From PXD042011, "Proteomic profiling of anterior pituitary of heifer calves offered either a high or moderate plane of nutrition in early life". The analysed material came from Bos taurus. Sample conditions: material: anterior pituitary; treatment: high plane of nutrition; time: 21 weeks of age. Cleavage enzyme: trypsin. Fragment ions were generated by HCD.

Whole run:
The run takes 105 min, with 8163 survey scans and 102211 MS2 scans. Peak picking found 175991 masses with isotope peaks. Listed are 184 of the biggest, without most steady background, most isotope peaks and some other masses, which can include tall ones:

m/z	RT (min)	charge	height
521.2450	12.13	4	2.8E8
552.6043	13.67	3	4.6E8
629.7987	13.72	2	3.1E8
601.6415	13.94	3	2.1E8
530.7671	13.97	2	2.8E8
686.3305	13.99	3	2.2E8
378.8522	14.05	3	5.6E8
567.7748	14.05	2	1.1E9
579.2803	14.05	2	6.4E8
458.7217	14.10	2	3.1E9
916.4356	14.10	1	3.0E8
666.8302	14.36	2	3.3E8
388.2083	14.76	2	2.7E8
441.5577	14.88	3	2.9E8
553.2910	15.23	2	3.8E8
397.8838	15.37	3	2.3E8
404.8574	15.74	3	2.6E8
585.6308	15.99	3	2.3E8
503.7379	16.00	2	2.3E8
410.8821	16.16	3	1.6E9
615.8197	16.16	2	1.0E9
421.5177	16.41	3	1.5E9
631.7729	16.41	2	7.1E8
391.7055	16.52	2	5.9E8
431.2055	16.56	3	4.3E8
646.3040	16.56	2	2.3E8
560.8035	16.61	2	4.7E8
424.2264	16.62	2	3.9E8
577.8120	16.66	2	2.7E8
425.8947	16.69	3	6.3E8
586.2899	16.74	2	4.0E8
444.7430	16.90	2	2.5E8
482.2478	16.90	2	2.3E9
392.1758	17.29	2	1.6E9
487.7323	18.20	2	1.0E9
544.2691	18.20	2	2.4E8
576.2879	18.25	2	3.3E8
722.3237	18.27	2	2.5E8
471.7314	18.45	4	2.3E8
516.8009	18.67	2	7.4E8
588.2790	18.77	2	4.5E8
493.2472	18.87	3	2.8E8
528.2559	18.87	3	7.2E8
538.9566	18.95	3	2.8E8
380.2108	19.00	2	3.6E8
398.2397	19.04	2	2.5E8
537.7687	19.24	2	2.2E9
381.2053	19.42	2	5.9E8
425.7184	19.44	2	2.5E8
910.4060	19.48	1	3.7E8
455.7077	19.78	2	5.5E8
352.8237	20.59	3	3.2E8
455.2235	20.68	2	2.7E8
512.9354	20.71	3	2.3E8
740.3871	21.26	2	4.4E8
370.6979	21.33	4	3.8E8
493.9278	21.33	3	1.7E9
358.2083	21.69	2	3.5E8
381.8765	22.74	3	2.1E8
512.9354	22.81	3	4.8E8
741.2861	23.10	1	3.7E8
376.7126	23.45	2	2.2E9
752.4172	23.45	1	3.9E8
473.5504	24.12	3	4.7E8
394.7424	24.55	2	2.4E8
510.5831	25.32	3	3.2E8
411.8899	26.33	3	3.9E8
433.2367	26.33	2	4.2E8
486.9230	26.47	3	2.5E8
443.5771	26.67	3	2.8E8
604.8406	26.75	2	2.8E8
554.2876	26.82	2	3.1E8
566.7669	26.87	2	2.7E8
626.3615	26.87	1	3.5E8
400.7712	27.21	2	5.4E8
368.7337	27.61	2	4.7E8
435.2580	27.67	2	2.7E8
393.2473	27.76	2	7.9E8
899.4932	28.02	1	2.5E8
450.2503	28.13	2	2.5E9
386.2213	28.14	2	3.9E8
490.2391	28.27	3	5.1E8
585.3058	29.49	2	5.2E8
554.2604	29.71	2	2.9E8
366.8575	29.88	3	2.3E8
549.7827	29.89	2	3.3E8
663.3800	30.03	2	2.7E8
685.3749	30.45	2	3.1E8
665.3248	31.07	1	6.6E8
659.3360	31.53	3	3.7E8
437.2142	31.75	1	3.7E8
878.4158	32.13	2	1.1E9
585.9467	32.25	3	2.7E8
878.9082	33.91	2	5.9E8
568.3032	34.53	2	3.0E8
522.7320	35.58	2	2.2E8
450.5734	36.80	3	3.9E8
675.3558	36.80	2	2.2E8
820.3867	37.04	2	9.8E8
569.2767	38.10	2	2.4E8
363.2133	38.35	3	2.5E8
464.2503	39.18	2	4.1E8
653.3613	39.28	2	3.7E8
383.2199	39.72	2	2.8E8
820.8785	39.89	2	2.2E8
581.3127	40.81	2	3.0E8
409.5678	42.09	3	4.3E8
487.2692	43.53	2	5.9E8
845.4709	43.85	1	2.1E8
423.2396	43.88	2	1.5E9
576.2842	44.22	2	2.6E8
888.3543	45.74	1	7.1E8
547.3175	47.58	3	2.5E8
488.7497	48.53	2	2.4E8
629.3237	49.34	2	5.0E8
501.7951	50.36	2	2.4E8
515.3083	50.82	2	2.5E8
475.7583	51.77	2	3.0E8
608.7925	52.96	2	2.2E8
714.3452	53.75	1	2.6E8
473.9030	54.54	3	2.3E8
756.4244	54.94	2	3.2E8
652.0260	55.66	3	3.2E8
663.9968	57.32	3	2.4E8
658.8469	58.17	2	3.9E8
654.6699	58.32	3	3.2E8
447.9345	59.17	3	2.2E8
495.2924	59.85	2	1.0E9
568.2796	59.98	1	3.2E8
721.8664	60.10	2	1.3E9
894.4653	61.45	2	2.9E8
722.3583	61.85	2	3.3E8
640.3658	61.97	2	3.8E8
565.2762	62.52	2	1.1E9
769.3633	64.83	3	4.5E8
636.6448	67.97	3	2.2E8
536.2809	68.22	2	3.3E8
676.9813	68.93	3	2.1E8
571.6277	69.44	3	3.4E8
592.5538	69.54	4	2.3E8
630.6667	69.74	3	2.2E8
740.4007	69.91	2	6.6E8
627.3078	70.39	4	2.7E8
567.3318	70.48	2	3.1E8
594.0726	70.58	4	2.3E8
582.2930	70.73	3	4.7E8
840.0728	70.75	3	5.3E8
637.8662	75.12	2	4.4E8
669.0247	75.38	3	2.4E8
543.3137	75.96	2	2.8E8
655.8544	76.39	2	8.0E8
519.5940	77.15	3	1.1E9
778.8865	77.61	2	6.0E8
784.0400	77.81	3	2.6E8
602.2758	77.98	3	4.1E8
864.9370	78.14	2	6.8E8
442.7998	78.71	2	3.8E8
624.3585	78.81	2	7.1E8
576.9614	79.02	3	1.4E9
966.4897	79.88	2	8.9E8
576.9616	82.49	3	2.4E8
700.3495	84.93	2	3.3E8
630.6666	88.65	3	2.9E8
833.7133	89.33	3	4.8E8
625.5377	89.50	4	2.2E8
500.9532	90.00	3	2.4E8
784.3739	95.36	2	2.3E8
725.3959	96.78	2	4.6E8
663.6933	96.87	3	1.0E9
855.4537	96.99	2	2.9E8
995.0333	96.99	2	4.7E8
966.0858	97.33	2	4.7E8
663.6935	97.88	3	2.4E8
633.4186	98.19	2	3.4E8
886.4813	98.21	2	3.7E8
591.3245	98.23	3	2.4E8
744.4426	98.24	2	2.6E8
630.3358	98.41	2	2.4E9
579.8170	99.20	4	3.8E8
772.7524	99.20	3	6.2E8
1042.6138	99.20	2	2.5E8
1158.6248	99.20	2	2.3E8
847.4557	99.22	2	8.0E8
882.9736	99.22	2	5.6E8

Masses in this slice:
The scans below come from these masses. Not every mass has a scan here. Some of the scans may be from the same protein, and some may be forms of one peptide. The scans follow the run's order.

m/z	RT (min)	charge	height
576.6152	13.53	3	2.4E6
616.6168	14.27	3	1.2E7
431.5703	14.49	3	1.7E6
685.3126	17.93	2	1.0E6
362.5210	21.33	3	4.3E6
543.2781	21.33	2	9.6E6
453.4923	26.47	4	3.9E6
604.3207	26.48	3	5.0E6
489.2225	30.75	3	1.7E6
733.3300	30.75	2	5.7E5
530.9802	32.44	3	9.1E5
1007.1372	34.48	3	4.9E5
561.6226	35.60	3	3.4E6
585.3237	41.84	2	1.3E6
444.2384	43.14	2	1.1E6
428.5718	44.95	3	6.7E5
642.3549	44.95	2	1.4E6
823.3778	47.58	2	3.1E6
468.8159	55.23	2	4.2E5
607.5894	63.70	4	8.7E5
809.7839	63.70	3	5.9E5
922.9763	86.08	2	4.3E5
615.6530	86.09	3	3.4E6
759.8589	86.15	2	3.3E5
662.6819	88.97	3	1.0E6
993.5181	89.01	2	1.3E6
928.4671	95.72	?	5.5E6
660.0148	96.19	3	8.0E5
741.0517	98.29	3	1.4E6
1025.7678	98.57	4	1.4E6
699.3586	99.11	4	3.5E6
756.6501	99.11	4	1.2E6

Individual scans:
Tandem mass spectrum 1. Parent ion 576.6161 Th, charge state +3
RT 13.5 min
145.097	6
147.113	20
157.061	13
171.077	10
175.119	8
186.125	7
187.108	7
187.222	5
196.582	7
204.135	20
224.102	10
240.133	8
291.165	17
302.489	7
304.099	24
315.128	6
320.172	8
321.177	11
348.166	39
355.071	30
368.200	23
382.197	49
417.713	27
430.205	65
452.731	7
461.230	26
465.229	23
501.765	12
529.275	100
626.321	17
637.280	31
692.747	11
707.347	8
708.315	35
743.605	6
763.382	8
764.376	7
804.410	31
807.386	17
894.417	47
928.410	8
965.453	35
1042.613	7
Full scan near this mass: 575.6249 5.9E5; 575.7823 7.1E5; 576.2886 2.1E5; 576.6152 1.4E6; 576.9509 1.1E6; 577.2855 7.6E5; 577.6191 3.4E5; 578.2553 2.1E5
Possible identities:
1. RSADVPHASVAGDSSSGK - 0.99
Explained peaks: 147.113 (y1); 186.125 (y2-H2O); 187.108 (y2-NH3); 204.135 (y2); 291.165 (y3); 382.197 (b7++); 417.713 (b8++); 430.205 (b4); 461.230 (b9++); 465.229 (y5); 501.765 (b10-H2O++); 529.275 (b5); 626.321 (b6); 637.280 (y7); 708.315 (y8); 763.382 (b7); 807.386 (y9); 894.417 (y10); 965.453 (y11)

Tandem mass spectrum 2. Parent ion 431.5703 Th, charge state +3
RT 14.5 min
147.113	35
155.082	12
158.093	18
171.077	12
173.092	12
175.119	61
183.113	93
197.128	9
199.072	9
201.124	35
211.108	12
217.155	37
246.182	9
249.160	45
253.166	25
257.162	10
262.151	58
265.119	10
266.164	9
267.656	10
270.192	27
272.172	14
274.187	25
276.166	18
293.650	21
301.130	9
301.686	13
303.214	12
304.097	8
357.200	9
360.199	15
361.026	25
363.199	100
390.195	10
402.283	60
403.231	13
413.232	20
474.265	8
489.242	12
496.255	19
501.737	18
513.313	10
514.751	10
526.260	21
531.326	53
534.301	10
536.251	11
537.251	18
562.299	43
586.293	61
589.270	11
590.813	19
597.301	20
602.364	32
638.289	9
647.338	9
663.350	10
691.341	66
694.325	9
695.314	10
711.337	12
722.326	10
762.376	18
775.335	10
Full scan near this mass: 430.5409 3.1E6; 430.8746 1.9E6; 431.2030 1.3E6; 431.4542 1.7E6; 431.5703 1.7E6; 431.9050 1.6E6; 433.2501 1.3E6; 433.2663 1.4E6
Possible identities:
1. LRYEEAEVRK - 0.99
Explained peaks: 147.113 (y1); 253.166 (b2-NH3); 257.162 (y4-H2O++); 266.164 (y4++); 270.192 (b2); 301.686 (y5++); 303.214 (y2); 357.200 (y6-H2O++); 402.283 (y3); 513.313 (y4-H2O); 531.326 (y4); 534.301 (a4); 562.299 (b4); 602.364 (y5); 663.350 (a5); 691.341 (b5); 762.376 (b6)

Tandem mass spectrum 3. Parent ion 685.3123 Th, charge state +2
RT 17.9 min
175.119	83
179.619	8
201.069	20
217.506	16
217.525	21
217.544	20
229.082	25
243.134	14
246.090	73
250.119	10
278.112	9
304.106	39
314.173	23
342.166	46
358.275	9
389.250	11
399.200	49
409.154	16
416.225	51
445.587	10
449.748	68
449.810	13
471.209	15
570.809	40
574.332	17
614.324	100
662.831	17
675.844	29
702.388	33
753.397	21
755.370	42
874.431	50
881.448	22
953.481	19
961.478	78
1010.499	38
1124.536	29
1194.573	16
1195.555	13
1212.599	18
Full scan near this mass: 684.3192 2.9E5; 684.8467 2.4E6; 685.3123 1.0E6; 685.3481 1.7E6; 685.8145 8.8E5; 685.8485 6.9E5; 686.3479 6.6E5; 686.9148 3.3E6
Possible identities:
1. MNYSGDQGQTIR - 0.99
Explained peaks: 175.119 (y1); 246.090 (b2); 389.250 (y3); 409.154 (b3); 574.332 (y5); 702.388 (y6); 874.431 (y8); 961.478 (y9); 1124.536 (y10)

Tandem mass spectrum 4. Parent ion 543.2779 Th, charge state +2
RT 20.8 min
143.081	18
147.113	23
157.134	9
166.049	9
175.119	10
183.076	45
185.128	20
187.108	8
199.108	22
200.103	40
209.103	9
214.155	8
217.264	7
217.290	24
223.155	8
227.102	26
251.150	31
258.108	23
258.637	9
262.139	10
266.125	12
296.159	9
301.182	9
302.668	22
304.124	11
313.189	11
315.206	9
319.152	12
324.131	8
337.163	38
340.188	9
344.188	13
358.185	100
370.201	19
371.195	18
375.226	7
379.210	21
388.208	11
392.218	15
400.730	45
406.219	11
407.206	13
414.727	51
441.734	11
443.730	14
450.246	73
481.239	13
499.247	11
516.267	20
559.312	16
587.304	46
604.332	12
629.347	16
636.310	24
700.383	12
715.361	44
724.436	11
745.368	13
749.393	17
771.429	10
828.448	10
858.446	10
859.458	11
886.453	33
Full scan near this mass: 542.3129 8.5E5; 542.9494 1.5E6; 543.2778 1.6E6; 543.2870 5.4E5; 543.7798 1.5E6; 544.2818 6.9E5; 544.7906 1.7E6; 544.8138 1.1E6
Possible identities:
1. ADALTSEPPGK - 0.90
Explained peaks: 147.113 (y1); 187.108 (y2-NH3); 258.108 (b3); 358.185 (y7++); 371.195 (b4); 406.219 (y8-NH3++); 414.727 (y8++); 441.734 (y9-NH3++); 450.246 (y9++); 499.247 (y10-NH3++); 715.361 (y7); 828.448 (y8)

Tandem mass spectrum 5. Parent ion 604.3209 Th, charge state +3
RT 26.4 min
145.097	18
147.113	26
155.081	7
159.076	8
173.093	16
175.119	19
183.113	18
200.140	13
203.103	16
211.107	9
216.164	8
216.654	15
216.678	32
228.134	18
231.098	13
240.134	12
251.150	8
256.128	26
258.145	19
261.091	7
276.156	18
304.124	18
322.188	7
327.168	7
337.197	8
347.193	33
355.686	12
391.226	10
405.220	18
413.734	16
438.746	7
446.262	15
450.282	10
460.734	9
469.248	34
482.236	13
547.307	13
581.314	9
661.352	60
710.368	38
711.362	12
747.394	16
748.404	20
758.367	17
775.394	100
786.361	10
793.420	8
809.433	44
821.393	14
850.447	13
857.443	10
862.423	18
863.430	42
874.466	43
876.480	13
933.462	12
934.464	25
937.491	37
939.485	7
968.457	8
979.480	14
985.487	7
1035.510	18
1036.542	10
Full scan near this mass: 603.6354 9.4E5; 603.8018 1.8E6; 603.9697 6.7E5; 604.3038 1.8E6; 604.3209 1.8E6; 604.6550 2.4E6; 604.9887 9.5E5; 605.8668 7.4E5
Possible identities:
1. KAHLMEVQVNGGTVAEK - 0.99
Explained peaks: 147.113 (y1); 159.076 (internal GT); 183.113 (b2-NH3); 200.140 (b2); 228.134 (internal VQ); 251.150 (internal HL); 258.145 (y2-H2O); 261.091 (internal ME); 276.156 (y2); 322.188 (internal AHL); 337.197 (b3); 347.193 (y3); 355.686 (b6++); 405.220 (b7++); 446.262 (y4); 450.282 (b4); 460.734 (b8-NH3++); 469.248 (b8++); 547.307 (y5); 661.352 (y7); 710.368 (b6); 758.367 (y8-NH3); 775.394 (y8); 809.433 (b7); 857.443 (y9-NH3); 874.466 (y9); 937.491 (b8); 985.487 (y10-NH3)

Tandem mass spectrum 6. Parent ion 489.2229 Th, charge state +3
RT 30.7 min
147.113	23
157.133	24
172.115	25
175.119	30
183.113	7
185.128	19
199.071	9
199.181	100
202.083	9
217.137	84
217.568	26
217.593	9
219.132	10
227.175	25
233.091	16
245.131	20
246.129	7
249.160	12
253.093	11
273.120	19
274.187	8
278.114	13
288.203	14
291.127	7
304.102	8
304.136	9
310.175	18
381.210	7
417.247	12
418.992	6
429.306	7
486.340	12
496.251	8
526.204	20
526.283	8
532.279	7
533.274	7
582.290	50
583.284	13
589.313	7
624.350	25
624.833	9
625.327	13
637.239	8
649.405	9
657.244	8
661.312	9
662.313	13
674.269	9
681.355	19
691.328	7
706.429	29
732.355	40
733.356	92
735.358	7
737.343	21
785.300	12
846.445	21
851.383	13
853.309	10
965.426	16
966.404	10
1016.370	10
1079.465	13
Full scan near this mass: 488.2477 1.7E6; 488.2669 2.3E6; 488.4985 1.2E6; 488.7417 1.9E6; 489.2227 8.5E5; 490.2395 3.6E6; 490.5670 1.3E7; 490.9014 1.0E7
Possible identities:
1. SWHDMQVSNAYK - 0.90
Explained peaks: 147.113 (y1); 310.175 (y2); 381.210 (y3); 526.204 (b4); 582.290 (y5); 657.244 (b5); 681.355 (y6); 785.300 (b6)

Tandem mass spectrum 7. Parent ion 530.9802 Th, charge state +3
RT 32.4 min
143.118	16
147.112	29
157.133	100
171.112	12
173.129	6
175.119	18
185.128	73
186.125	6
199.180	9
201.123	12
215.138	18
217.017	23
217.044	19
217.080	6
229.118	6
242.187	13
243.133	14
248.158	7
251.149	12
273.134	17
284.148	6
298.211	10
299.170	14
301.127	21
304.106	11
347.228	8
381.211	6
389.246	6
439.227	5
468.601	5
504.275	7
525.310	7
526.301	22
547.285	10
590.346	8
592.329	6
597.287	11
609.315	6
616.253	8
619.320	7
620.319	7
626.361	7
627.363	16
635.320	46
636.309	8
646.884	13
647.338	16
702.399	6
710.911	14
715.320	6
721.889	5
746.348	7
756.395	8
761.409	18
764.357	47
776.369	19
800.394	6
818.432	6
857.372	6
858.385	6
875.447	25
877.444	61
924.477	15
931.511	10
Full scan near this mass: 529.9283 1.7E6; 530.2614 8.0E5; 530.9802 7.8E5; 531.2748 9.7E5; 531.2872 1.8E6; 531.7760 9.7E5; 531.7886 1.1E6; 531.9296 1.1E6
Possible identities:
1. AVQLKPRPPQGLMR - 0.90
Explained peaks: 143.118 (a2); 171.112 (b2); 175.119 (y1); 299.170 (b3); 525.310 (precursor-NH3+++); 526.301 (y9++); 590.346 (y10++); 646.884 (y11++); 702.399 (y12-NH3++); 710.911 (y12++)
Probably co-isolated: ALLEMQQTK, 2+, precursor 531.29. Ions: 147.112 (y1); 185.128 (b2); 248.158 (y2); 298.211 (b3); 504.275 (y4); 635.320 (y5); 764.357 (y6); 877.444 (y7)

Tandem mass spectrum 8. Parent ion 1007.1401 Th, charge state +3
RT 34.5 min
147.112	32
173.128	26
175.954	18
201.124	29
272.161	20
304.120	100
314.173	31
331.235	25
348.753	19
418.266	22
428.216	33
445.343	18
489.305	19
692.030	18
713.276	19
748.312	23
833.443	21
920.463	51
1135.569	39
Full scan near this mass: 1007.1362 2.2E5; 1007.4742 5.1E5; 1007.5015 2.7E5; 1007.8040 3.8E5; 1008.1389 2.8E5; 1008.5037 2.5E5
Possible identities:
1. TVASSPVGPQTQAEGESEEQSSTDQASAIK - 0.90
Explained peaks: 147.112 (y1); 173.128 (a2); 201.124 (b2); 272.161 (b3); 331.235 (y3); 418.266 (y4); 428.216 (b5-H2O); 489.305 (y5); 833.443 (y8); 920.463 (y9); 1135.569 (y11)

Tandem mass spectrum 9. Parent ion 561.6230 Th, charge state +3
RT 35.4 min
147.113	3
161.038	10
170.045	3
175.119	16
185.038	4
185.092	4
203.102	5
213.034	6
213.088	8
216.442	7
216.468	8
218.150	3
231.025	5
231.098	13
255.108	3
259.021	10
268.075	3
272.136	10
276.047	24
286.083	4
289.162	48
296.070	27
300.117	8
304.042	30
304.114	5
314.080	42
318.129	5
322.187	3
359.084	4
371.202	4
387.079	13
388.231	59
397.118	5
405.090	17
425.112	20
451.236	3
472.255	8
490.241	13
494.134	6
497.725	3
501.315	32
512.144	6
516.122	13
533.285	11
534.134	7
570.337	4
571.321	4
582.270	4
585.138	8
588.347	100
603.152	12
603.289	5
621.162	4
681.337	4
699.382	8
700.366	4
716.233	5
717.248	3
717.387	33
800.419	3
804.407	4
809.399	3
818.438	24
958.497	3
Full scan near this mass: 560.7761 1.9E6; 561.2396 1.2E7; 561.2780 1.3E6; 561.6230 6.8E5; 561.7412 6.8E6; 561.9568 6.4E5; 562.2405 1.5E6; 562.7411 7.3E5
Compared with scan 5, the neutral mass is about 128.09 Da lighter. Recurring here: that scan's y1. Shifted by that mass: scan 5's b4 to 322.187 (b3 here), b6 to 582.270 (b5 here), b7 to 681.337 (b6 here), b8 to 809.399 (b7 here).
Possible identities:
1. AHLMEVQVNGGTVAEK - 0.60
2. WSSGASQRFSSLVGGR at M+1 - 0.20
Explained peaks (first sequence): 147.113 (y1); 322.187 (b3); 582.270 (b5); 681.337 (b6); 809.399 (b7)

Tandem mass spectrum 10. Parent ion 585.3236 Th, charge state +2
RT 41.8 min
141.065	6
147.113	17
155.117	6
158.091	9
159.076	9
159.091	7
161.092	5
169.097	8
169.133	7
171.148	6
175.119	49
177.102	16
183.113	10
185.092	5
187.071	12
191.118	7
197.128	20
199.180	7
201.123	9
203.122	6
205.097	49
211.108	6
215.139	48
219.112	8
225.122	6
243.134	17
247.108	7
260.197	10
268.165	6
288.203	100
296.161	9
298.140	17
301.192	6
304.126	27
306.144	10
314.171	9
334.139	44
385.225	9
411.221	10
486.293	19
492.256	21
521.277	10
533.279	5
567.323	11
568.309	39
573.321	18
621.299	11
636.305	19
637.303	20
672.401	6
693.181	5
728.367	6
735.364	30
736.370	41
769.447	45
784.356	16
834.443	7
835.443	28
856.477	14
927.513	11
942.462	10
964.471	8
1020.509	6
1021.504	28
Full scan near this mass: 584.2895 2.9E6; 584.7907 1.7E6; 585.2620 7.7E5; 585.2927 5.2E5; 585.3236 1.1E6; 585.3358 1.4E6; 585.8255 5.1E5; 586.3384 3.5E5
Possible identities:
1. ELASPVSPELK - 0.99
Explained peaks: 147.113 (y1); 215.139 (a2); 225.122 (b2-H2O); 243.134 (b2); 260.197 (y2); 296.161 (b3-H2O); 314.171 (b3); 385.225 (y7++); 486.293 (y4); 573.321 (y5); 672.401 (y6); 769.447 (y7); 856.477 (y8); 927.513 (y9)

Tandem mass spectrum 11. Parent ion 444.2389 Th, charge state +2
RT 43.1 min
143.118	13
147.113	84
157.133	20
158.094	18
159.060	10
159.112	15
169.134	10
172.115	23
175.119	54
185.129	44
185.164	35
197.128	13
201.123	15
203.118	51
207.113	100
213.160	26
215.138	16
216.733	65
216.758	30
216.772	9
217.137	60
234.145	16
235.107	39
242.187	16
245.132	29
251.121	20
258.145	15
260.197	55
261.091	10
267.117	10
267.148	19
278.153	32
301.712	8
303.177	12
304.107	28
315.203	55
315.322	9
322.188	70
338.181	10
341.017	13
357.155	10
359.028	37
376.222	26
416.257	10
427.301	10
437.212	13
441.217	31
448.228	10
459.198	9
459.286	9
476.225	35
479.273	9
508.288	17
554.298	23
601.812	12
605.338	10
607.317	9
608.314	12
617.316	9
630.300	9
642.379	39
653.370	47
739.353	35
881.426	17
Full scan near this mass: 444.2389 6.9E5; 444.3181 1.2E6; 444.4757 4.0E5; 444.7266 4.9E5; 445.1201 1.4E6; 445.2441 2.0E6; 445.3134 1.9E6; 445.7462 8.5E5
Possible identities:
1. AYVLYMK - 0.98
Explained peaks: 147.113 (y1); 207.113 (a2); 235.107 (b2); 278.153 (y2); 376.222 (internal YVL); 441.217 (y3); 554.298 (y4); 653.370 (y5)

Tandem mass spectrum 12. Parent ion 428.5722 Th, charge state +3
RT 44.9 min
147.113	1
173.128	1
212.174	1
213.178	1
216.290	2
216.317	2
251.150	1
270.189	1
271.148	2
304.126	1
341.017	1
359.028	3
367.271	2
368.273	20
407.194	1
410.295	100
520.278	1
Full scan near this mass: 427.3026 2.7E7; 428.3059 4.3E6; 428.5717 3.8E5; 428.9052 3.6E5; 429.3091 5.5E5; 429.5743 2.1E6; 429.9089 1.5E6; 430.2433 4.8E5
Possible identities:
1. IHAETVLLMEK - 0.90
Explained peaks: 147.113 (y1); 251.150 (b2); 407.194 (y3); 520.278 (y4)

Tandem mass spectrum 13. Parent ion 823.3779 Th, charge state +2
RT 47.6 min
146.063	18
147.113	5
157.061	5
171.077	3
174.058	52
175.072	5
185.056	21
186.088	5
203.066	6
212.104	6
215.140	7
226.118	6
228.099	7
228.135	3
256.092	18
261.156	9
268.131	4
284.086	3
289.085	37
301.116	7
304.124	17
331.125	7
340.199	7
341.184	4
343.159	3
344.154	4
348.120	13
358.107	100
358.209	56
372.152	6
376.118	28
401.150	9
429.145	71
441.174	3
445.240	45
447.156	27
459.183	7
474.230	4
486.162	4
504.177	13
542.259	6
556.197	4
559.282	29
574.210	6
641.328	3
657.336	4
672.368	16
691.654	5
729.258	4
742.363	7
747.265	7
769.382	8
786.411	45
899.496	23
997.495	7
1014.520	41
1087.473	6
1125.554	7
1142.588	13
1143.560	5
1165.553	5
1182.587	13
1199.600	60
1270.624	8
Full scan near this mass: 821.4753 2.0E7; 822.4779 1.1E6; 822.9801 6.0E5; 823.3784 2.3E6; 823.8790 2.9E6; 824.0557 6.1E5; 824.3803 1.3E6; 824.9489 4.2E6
Possible identities:
1. (+42.01)-MDSAGQDINLNSPNK - 0.99
Explained peaks: 146.063 (a1); 147.113 (y1); 174.058 (b1); 175.072 (internal DS-CO); 185.056 (internal DS-H2O); 186.088 (internal GQ); 203.066 (internal DS); 212.104 (internal PN); 228.135 (internal IN); 261.156 (y2); 289.085 (b2); 301.116 (internal GQD); 331.125 (internal DSAG); 340.199 (y3-H2O); 341.184 (y3-NH3); 343.159 (internal DIN); 344.154 (internal SAGQ); 348.120 (a3); 358.107 (b3-H2O); 358.209 (y3); 372.152 (internal AGQD); 376.118 (b3); 429.145 (b4-H2O); 445.240 (y4); 447.156 (b4); 486.162 (b5-H2O); 504.177 (b5); 542.259 (y5-NH3); 559.282 (y5); 672.368 (y6); 729.258 (b7-H2O); 747.265 (b7); 769.382 (y7-NH3); 786.411 (y7); 899.496 (y8); 997.495 (y9-NH3); 1014.520 (y9); 1087.473 (b10); 1125.554 (y10-NH3); 1142.588 (y10); 1199.600 (y11)

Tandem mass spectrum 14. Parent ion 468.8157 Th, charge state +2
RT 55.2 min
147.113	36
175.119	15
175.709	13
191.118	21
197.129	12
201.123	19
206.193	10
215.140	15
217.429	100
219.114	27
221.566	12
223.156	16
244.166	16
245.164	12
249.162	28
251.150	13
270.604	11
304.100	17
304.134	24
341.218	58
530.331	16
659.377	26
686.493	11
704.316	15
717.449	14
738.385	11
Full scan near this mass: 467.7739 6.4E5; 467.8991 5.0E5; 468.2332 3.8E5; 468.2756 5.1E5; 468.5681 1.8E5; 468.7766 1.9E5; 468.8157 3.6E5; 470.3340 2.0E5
Possible identities: unassigned

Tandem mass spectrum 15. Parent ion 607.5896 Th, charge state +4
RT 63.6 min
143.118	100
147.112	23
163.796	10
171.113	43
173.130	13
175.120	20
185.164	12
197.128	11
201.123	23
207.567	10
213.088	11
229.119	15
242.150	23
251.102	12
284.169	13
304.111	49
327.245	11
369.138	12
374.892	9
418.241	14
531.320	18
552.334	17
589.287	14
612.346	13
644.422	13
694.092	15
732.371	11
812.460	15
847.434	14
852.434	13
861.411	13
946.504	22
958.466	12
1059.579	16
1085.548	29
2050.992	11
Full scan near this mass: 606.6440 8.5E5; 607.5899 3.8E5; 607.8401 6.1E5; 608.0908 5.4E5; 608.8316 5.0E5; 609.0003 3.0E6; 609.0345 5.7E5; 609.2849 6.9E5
Possible identities:
1. GLAIQHPATQVLIGTDSITNLHK - 0.90
Explained peaks: 143.118 (a2); 147.112 (y1); 171.113 (b2); 242.150 (b3); 284.169 (y2); 304.111 (internal TDS); 612.346 (y5); 812.460 (y7); 1085.548 (y10)

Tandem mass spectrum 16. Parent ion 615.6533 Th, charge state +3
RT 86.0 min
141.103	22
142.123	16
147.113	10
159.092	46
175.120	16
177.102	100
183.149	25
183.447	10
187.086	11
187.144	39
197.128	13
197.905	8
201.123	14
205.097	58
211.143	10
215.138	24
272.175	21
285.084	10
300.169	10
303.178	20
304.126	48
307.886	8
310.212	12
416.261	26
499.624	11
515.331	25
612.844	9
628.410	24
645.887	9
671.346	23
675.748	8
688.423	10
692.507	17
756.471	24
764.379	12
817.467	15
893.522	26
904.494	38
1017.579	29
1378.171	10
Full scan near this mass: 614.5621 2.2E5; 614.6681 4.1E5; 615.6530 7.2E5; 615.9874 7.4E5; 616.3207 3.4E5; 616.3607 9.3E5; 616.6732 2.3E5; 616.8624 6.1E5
Possible identities:
1. GFLWDEGFHQLVIQR - 0.99
Explained peaks: 159.092 (imm. W); 175.120 (y1); 177.102 (a2); 187.086 (b2-H2O); 205.097 (b2); 300.169 (b3-H2O); 303.178 (y2); 416.261 (y3); 515.331 (y4); 628.410 (y5); 671.346 (y11++); 756.471 (y6); 764.379 (y12++); 893.522 (y7)

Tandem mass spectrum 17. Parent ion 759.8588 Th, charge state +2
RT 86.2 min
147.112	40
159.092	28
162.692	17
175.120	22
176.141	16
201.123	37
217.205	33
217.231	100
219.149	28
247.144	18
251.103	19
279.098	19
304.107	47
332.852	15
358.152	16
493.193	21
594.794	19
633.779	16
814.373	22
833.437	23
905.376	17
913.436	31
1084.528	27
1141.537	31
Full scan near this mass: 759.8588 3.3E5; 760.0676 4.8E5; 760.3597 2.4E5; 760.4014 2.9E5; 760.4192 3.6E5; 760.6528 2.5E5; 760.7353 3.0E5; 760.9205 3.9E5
Possible identities:
1. YDVDIVEEYFAR - 0.99
Explained peaks: 175.120 (y1); 251.103 (a2); 279.098 (b2); 493.193 (b4); 814.373 (y6); 913.436 (y7); 1141.537 (y9)

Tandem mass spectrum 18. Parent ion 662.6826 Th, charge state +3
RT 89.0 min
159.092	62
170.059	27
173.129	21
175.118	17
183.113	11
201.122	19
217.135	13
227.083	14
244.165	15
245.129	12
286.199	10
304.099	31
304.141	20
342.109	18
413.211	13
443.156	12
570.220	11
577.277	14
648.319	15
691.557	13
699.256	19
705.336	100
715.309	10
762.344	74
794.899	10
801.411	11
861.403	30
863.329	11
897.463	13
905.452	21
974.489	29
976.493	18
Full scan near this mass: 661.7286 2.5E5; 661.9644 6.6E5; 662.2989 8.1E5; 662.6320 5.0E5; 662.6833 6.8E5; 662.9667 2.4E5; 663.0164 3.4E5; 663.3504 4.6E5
Possible identities:
1. IGPSILNSDLASLGAEC(+57.02)LR - 0.90
Explained peaks: 175.118 (y1); 577.277 (y4); 648.319 (y5); 705.336 (y6); 897.463 (b9); 905.452 (y8); 976.493 (y9)

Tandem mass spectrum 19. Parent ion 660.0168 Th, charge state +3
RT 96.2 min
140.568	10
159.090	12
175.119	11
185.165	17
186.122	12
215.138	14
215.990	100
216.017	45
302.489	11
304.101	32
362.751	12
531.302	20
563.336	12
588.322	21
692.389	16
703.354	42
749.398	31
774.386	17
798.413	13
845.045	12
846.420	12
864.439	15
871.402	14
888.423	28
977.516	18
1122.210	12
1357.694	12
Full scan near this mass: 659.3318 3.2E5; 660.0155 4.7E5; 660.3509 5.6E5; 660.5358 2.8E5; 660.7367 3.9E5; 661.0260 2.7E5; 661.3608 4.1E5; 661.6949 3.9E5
Possible identities:
1. EAIGHWLGLLNAN(+0.98)GWIGR - 0.90
Explained peaks: 159.090 (imm. W); 175.119 (y1); 531.302 (y4); 588.322 (y5); 703.354 (y6); 774.386 (y7); 846.420 (b8-H2O); 864.439 (b8); 871.402 (y8-NH3); 888.423 (y8); 977.516 (b9)

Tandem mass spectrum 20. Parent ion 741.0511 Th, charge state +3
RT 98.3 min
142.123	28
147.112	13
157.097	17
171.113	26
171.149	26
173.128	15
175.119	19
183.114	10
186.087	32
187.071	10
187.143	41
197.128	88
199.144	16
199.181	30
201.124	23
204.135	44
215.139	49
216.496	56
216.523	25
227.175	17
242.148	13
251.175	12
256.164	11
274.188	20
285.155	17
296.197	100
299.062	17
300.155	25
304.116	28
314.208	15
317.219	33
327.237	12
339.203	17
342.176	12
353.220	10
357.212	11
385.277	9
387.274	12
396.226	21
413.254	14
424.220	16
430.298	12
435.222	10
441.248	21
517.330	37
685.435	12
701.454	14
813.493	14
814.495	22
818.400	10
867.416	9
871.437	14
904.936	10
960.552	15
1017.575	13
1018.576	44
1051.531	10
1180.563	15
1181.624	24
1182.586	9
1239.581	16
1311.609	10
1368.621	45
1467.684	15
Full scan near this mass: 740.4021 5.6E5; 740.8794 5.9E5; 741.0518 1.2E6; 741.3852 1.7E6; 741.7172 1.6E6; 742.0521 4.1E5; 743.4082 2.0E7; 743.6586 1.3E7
Possible identities:
1. ITVVGVGQVGMAC(+305.07)AISILGK - 0.90
Explained peaks: 147.112 (y1); 187.143 (a2); 197.128 (b2-H2O); 204.135 (y2); 215.139 (b2); 256.164 (internal VVG); 285.155 (internal VGQ); 296.197 (b3-H2O); 314.208 (b3); 317.219 (y3); 342.176 (internal GVGQ); 357.212 (internal TVVG); 430.298 (y4); 517.330 (y5); 701.454 (y7); 867.416 (y15-H2O++); 904.936 (y16++); 1180.563 (y9); 1311.609 (y10); 1368.621 (y11); 1467.684 (y12)

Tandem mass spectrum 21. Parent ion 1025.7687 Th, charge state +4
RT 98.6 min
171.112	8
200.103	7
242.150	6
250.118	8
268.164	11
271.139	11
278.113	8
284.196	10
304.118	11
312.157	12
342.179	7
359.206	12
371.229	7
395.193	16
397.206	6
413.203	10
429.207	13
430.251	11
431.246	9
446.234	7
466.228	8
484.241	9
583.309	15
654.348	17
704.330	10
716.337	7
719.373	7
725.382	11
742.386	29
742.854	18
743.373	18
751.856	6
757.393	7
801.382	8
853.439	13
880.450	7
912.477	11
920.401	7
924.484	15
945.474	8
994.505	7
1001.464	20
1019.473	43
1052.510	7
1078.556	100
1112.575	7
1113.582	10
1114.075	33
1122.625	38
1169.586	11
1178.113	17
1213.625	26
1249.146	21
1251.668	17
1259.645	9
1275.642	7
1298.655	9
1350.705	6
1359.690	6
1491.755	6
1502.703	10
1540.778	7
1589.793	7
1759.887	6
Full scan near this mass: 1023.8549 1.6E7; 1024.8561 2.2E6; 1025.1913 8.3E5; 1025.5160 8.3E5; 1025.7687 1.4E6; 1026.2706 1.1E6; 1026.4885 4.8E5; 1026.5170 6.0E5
Possible identities:
1. GLLSDSMTDVPVDTAVAAQAPAVEGLTETEAEELRAELAK at M+2 - 0.90
Explained peaks: 171.112 (b2); 200.103 (internal AQ); 242.150 (internal AVA); 268.164 (internal PAV); 271.139 (internal AAQ); 284.196 (b3); 312.157 (internal DVP); 342.179 (internal AAQA); 371.229 (b4); 397.206 (internal PAVE); 413.203 (internal TDVP); 484.241 (internal PVDTA); 583.309 (internal PVDTAV); 704.330 (b7); 719.373 (y20+++); 880.450 (y16++); 920.401 (b9); 994.505 (y18++); 1001.464 (b10-H2O); 1019.473 (b10); 1078.556 (y20++); 1112.575 (y10-NH3); 1113.582 (y10-NH3 M+1); 1114.075 (y21++); 1169.586 (y22-NH3++); 1178.113 (y22++); 1213.625 (y23++); 1249.146 (y24++); 1298.655 (y25++); 1359.690 (y12); 1491.755 (y29++); 1502.703 (b15); 1589.793 (y14); 1759.887 (y16)

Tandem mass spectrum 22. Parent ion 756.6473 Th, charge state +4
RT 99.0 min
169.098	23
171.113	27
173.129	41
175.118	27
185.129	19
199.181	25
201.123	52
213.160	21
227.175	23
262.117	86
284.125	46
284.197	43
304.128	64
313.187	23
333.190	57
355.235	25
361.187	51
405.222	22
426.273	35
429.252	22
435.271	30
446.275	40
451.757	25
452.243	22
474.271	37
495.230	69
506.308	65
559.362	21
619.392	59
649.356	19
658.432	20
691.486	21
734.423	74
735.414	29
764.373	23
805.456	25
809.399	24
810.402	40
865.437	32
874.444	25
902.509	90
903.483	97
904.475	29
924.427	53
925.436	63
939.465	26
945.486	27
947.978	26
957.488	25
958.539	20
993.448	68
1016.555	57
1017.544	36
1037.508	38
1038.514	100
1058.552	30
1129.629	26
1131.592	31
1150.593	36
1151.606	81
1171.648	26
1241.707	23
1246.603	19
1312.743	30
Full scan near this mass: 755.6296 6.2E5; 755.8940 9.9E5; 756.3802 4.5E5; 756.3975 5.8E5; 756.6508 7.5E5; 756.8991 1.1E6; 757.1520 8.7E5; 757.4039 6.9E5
Possible identities:
1. TAHANPPTLLLPVAHMLDGGDPADLAFLR - 0.99
Explained peaks: 175.118 (y1); 284.125 (internal DPA); 405.222 (internal PVAH); 435.271 (y3); 451.757 (y8++); 452.243 (b9++); 495.230 (b5); 506.308 (y4); 619.392 (y5); 734.423 (y6); 805.456 (y7); 902.509 (y8); 939.465 (y18-NH3++); 947.978 (y18++); 1016.555 (b10); 1017.544 (y9); 1129.629 (b11); 1131.592 (y11); 1246.603 (y12)

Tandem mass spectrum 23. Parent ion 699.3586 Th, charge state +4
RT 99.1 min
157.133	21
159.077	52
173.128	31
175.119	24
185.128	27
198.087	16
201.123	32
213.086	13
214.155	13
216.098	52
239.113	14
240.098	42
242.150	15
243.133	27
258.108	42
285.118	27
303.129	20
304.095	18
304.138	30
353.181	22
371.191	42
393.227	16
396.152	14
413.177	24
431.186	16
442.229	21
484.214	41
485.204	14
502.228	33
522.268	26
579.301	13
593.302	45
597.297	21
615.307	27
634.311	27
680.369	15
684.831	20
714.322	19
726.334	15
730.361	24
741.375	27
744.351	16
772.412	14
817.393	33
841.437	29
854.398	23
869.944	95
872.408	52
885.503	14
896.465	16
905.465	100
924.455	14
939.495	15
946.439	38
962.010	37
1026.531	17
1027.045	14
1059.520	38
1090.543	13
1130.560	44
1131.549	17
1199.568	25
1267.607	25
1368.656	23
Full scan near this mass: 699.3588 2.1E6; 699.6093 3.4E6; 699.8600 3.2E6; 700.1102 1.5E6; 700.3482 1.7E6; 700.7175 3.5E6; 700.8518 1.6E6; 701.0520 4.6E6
Possible identities:
1. TGGSQALEQLAGSLLTHALESHAEAFR - 0.99
Explained peaks: 157.133 (internal AL-CO); 159.077 (b2); 173.128 (internal SL-CO); 175.119 (y1); 185.128 (internal AL); 198.087 (b3-H2O); 201.123 (internal SL); 214.155 (internal QL-CO); 216.098 (b3); 239.113 (internal TH); 240.098 (internal EQ-H2O); 242.150 (internal QL); 243.133 (internal LE); 258.108 (internal EQ); 285.118 (b4-H2O); 303.129 (b4); 353.181 (internal LEQ-H2O); 371.191 (internal LEQ); 393.227 (y3); 413.177 (b5-H2O); 431.186 (b5); 442.229 (internal QALE); 484.214 (b6-H2O); 485.204 (b6-NH3); 502.228 (b6); 522.268 (y4); 593.302 (y5); 597.297 (b7-H2O); 615.307 (b7); 634.311 (y11++); 684.831 (y12++); 726.334 (b8-H2O); 730.361 (y6); 741.375 (y13++); 744.351 (b8); 817.393 (y7); 841.437 (y15++); 854.398 (b9-H2O); 869.944 (y16++); 872.408 (b9); 896.465 (y17-H2O++); 905.465 (y17++); 946.439 (y8); 962.010 (y18++); 1059.520 (y9); 1090.543 (y20++); 1130.560 (y10); 1267.607 (y11); 1368.656 (y12)

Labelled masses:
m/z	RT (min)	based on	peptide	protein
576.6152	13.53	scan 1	RSADVPHASVAGDSSSGK	USP8
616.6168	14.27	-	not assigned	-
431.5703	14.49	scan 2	LRYEEAEVRK	USP8
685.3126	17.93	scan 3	MNYSGDQGQTIR	UBR4
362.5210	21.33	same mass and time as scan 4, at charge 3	ADALTSEPPGK	RPE
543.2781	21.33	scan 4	ADALTSEPPGK	RPE
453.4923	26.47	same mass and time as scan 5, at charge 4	KAHLMEVQVNGGTVAEK	RPL3
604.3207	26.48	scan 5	KAHLMEVQVNGGTVAEK	RPL3
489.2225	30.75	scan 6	SWHDMQVSNAYK	a variant or close relative of TPD52L2
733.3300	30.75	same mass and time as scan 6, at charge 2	SWHDMQVSNAYK	a variant or close relative of TPD52L2
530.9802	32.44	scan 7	AVQLKPRPPQGLMR	MOGS
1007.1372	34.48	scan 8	TVASSPVGPQTQAEGESEEQSSTDQASAIK	UBR4
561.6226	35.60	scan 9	AHLMEVQVNGGTVAEK (uncertain)	RPL3, if the peptide is right
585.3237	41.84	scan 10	ELASPVSPELK	UBR4
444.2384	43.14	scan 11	AYVLYMK	USP8
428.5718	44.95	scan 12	IHAETVLLMEK	USP8
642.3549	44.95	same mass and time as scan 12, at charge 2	IHAETVLLMEK	USP8
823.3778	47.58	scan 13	(+42.01)-MDSAGQDINLNSPNK	TPD52L2
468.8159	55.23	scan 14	not assigned	-
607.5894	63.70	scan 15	GLAIQHPATQVLIGTDSITNLHK	UBR4
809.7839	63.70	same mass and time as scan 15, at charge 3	GLAIQHPATQVLIGTDSITNLHK	UBR4
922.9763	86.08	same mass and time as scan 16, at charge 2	GFLWDEGFHQLVIQR	MOGS
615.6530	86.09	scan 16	GFLWDEGFHQLVIQR	MOGS
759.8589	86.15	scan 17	YDVDIVEEYFAR	UBR4
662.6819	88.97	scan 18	IGPSILNSDLASLGAEC(+57.02)LR	RPE
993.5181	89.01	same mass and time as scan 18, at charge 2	IGPSILNSDLASLGAEC(+57.02)LR	RPE
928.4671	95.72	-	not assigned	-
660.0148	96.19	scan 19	EAIGHWLGLLNAN(+0.98)GWIGR	MOGS
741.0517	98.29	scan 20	ITVVGVGQVGMAC(+305.07)AISILGK	LDHB
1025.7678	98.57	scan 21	GLLSDSMTDVPVDTAVAAQAPAVEGLTETEAEELRAELAK at M+2	TPD52L2
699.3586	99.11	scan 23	TGGSQALEQLAGSLLTHALESHAEAFR	MOGS
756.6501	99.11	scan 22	TAHANPPTLLLPVAHMLDGGDPADLAFLR	MOGS

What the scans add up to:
- Scans 1, 2, 11 and 12: 4 peptides of Ubiquitin carboxyl-terminal hydrolase 8 (USP8, Q0IIM6). These scans cover residues 59-65, 111-120, 464-474 and 581-598 of its 1085 residues.
- Scans 3, 8, 10, 15 and 17: 5 peptides of Ubiquitin protein ligase E3 component n-recognin 4 (UBR4, A0AAA9TU63). These scans cover residues 242-252, 272-301, 1151-1162, 1940-1951 and 4793-4815 of its 5248 residues.
- Scans 4 and 18: 2 peptides of Ribulose-phosphate 3-epimerase (RPE, A0AAA9RRX3). These scans cover residues 7-25 and 64-74 of its 263 residues.
- Scans 6, 13 and 21: 3 peptides of TPD52 like 2 (TPD52L2, A0A3Q1MQD7) or of its close relatives.
- Scans 7, 16, 19, 22 and 23: 5 peptides of Mannosyl-oligosaccharide glucosidase (MOGS, A0A3Q1M9D9). These scans cover residues 345-371, 449-463, 471-488, 509-537 and 663-676 of its 839 residues.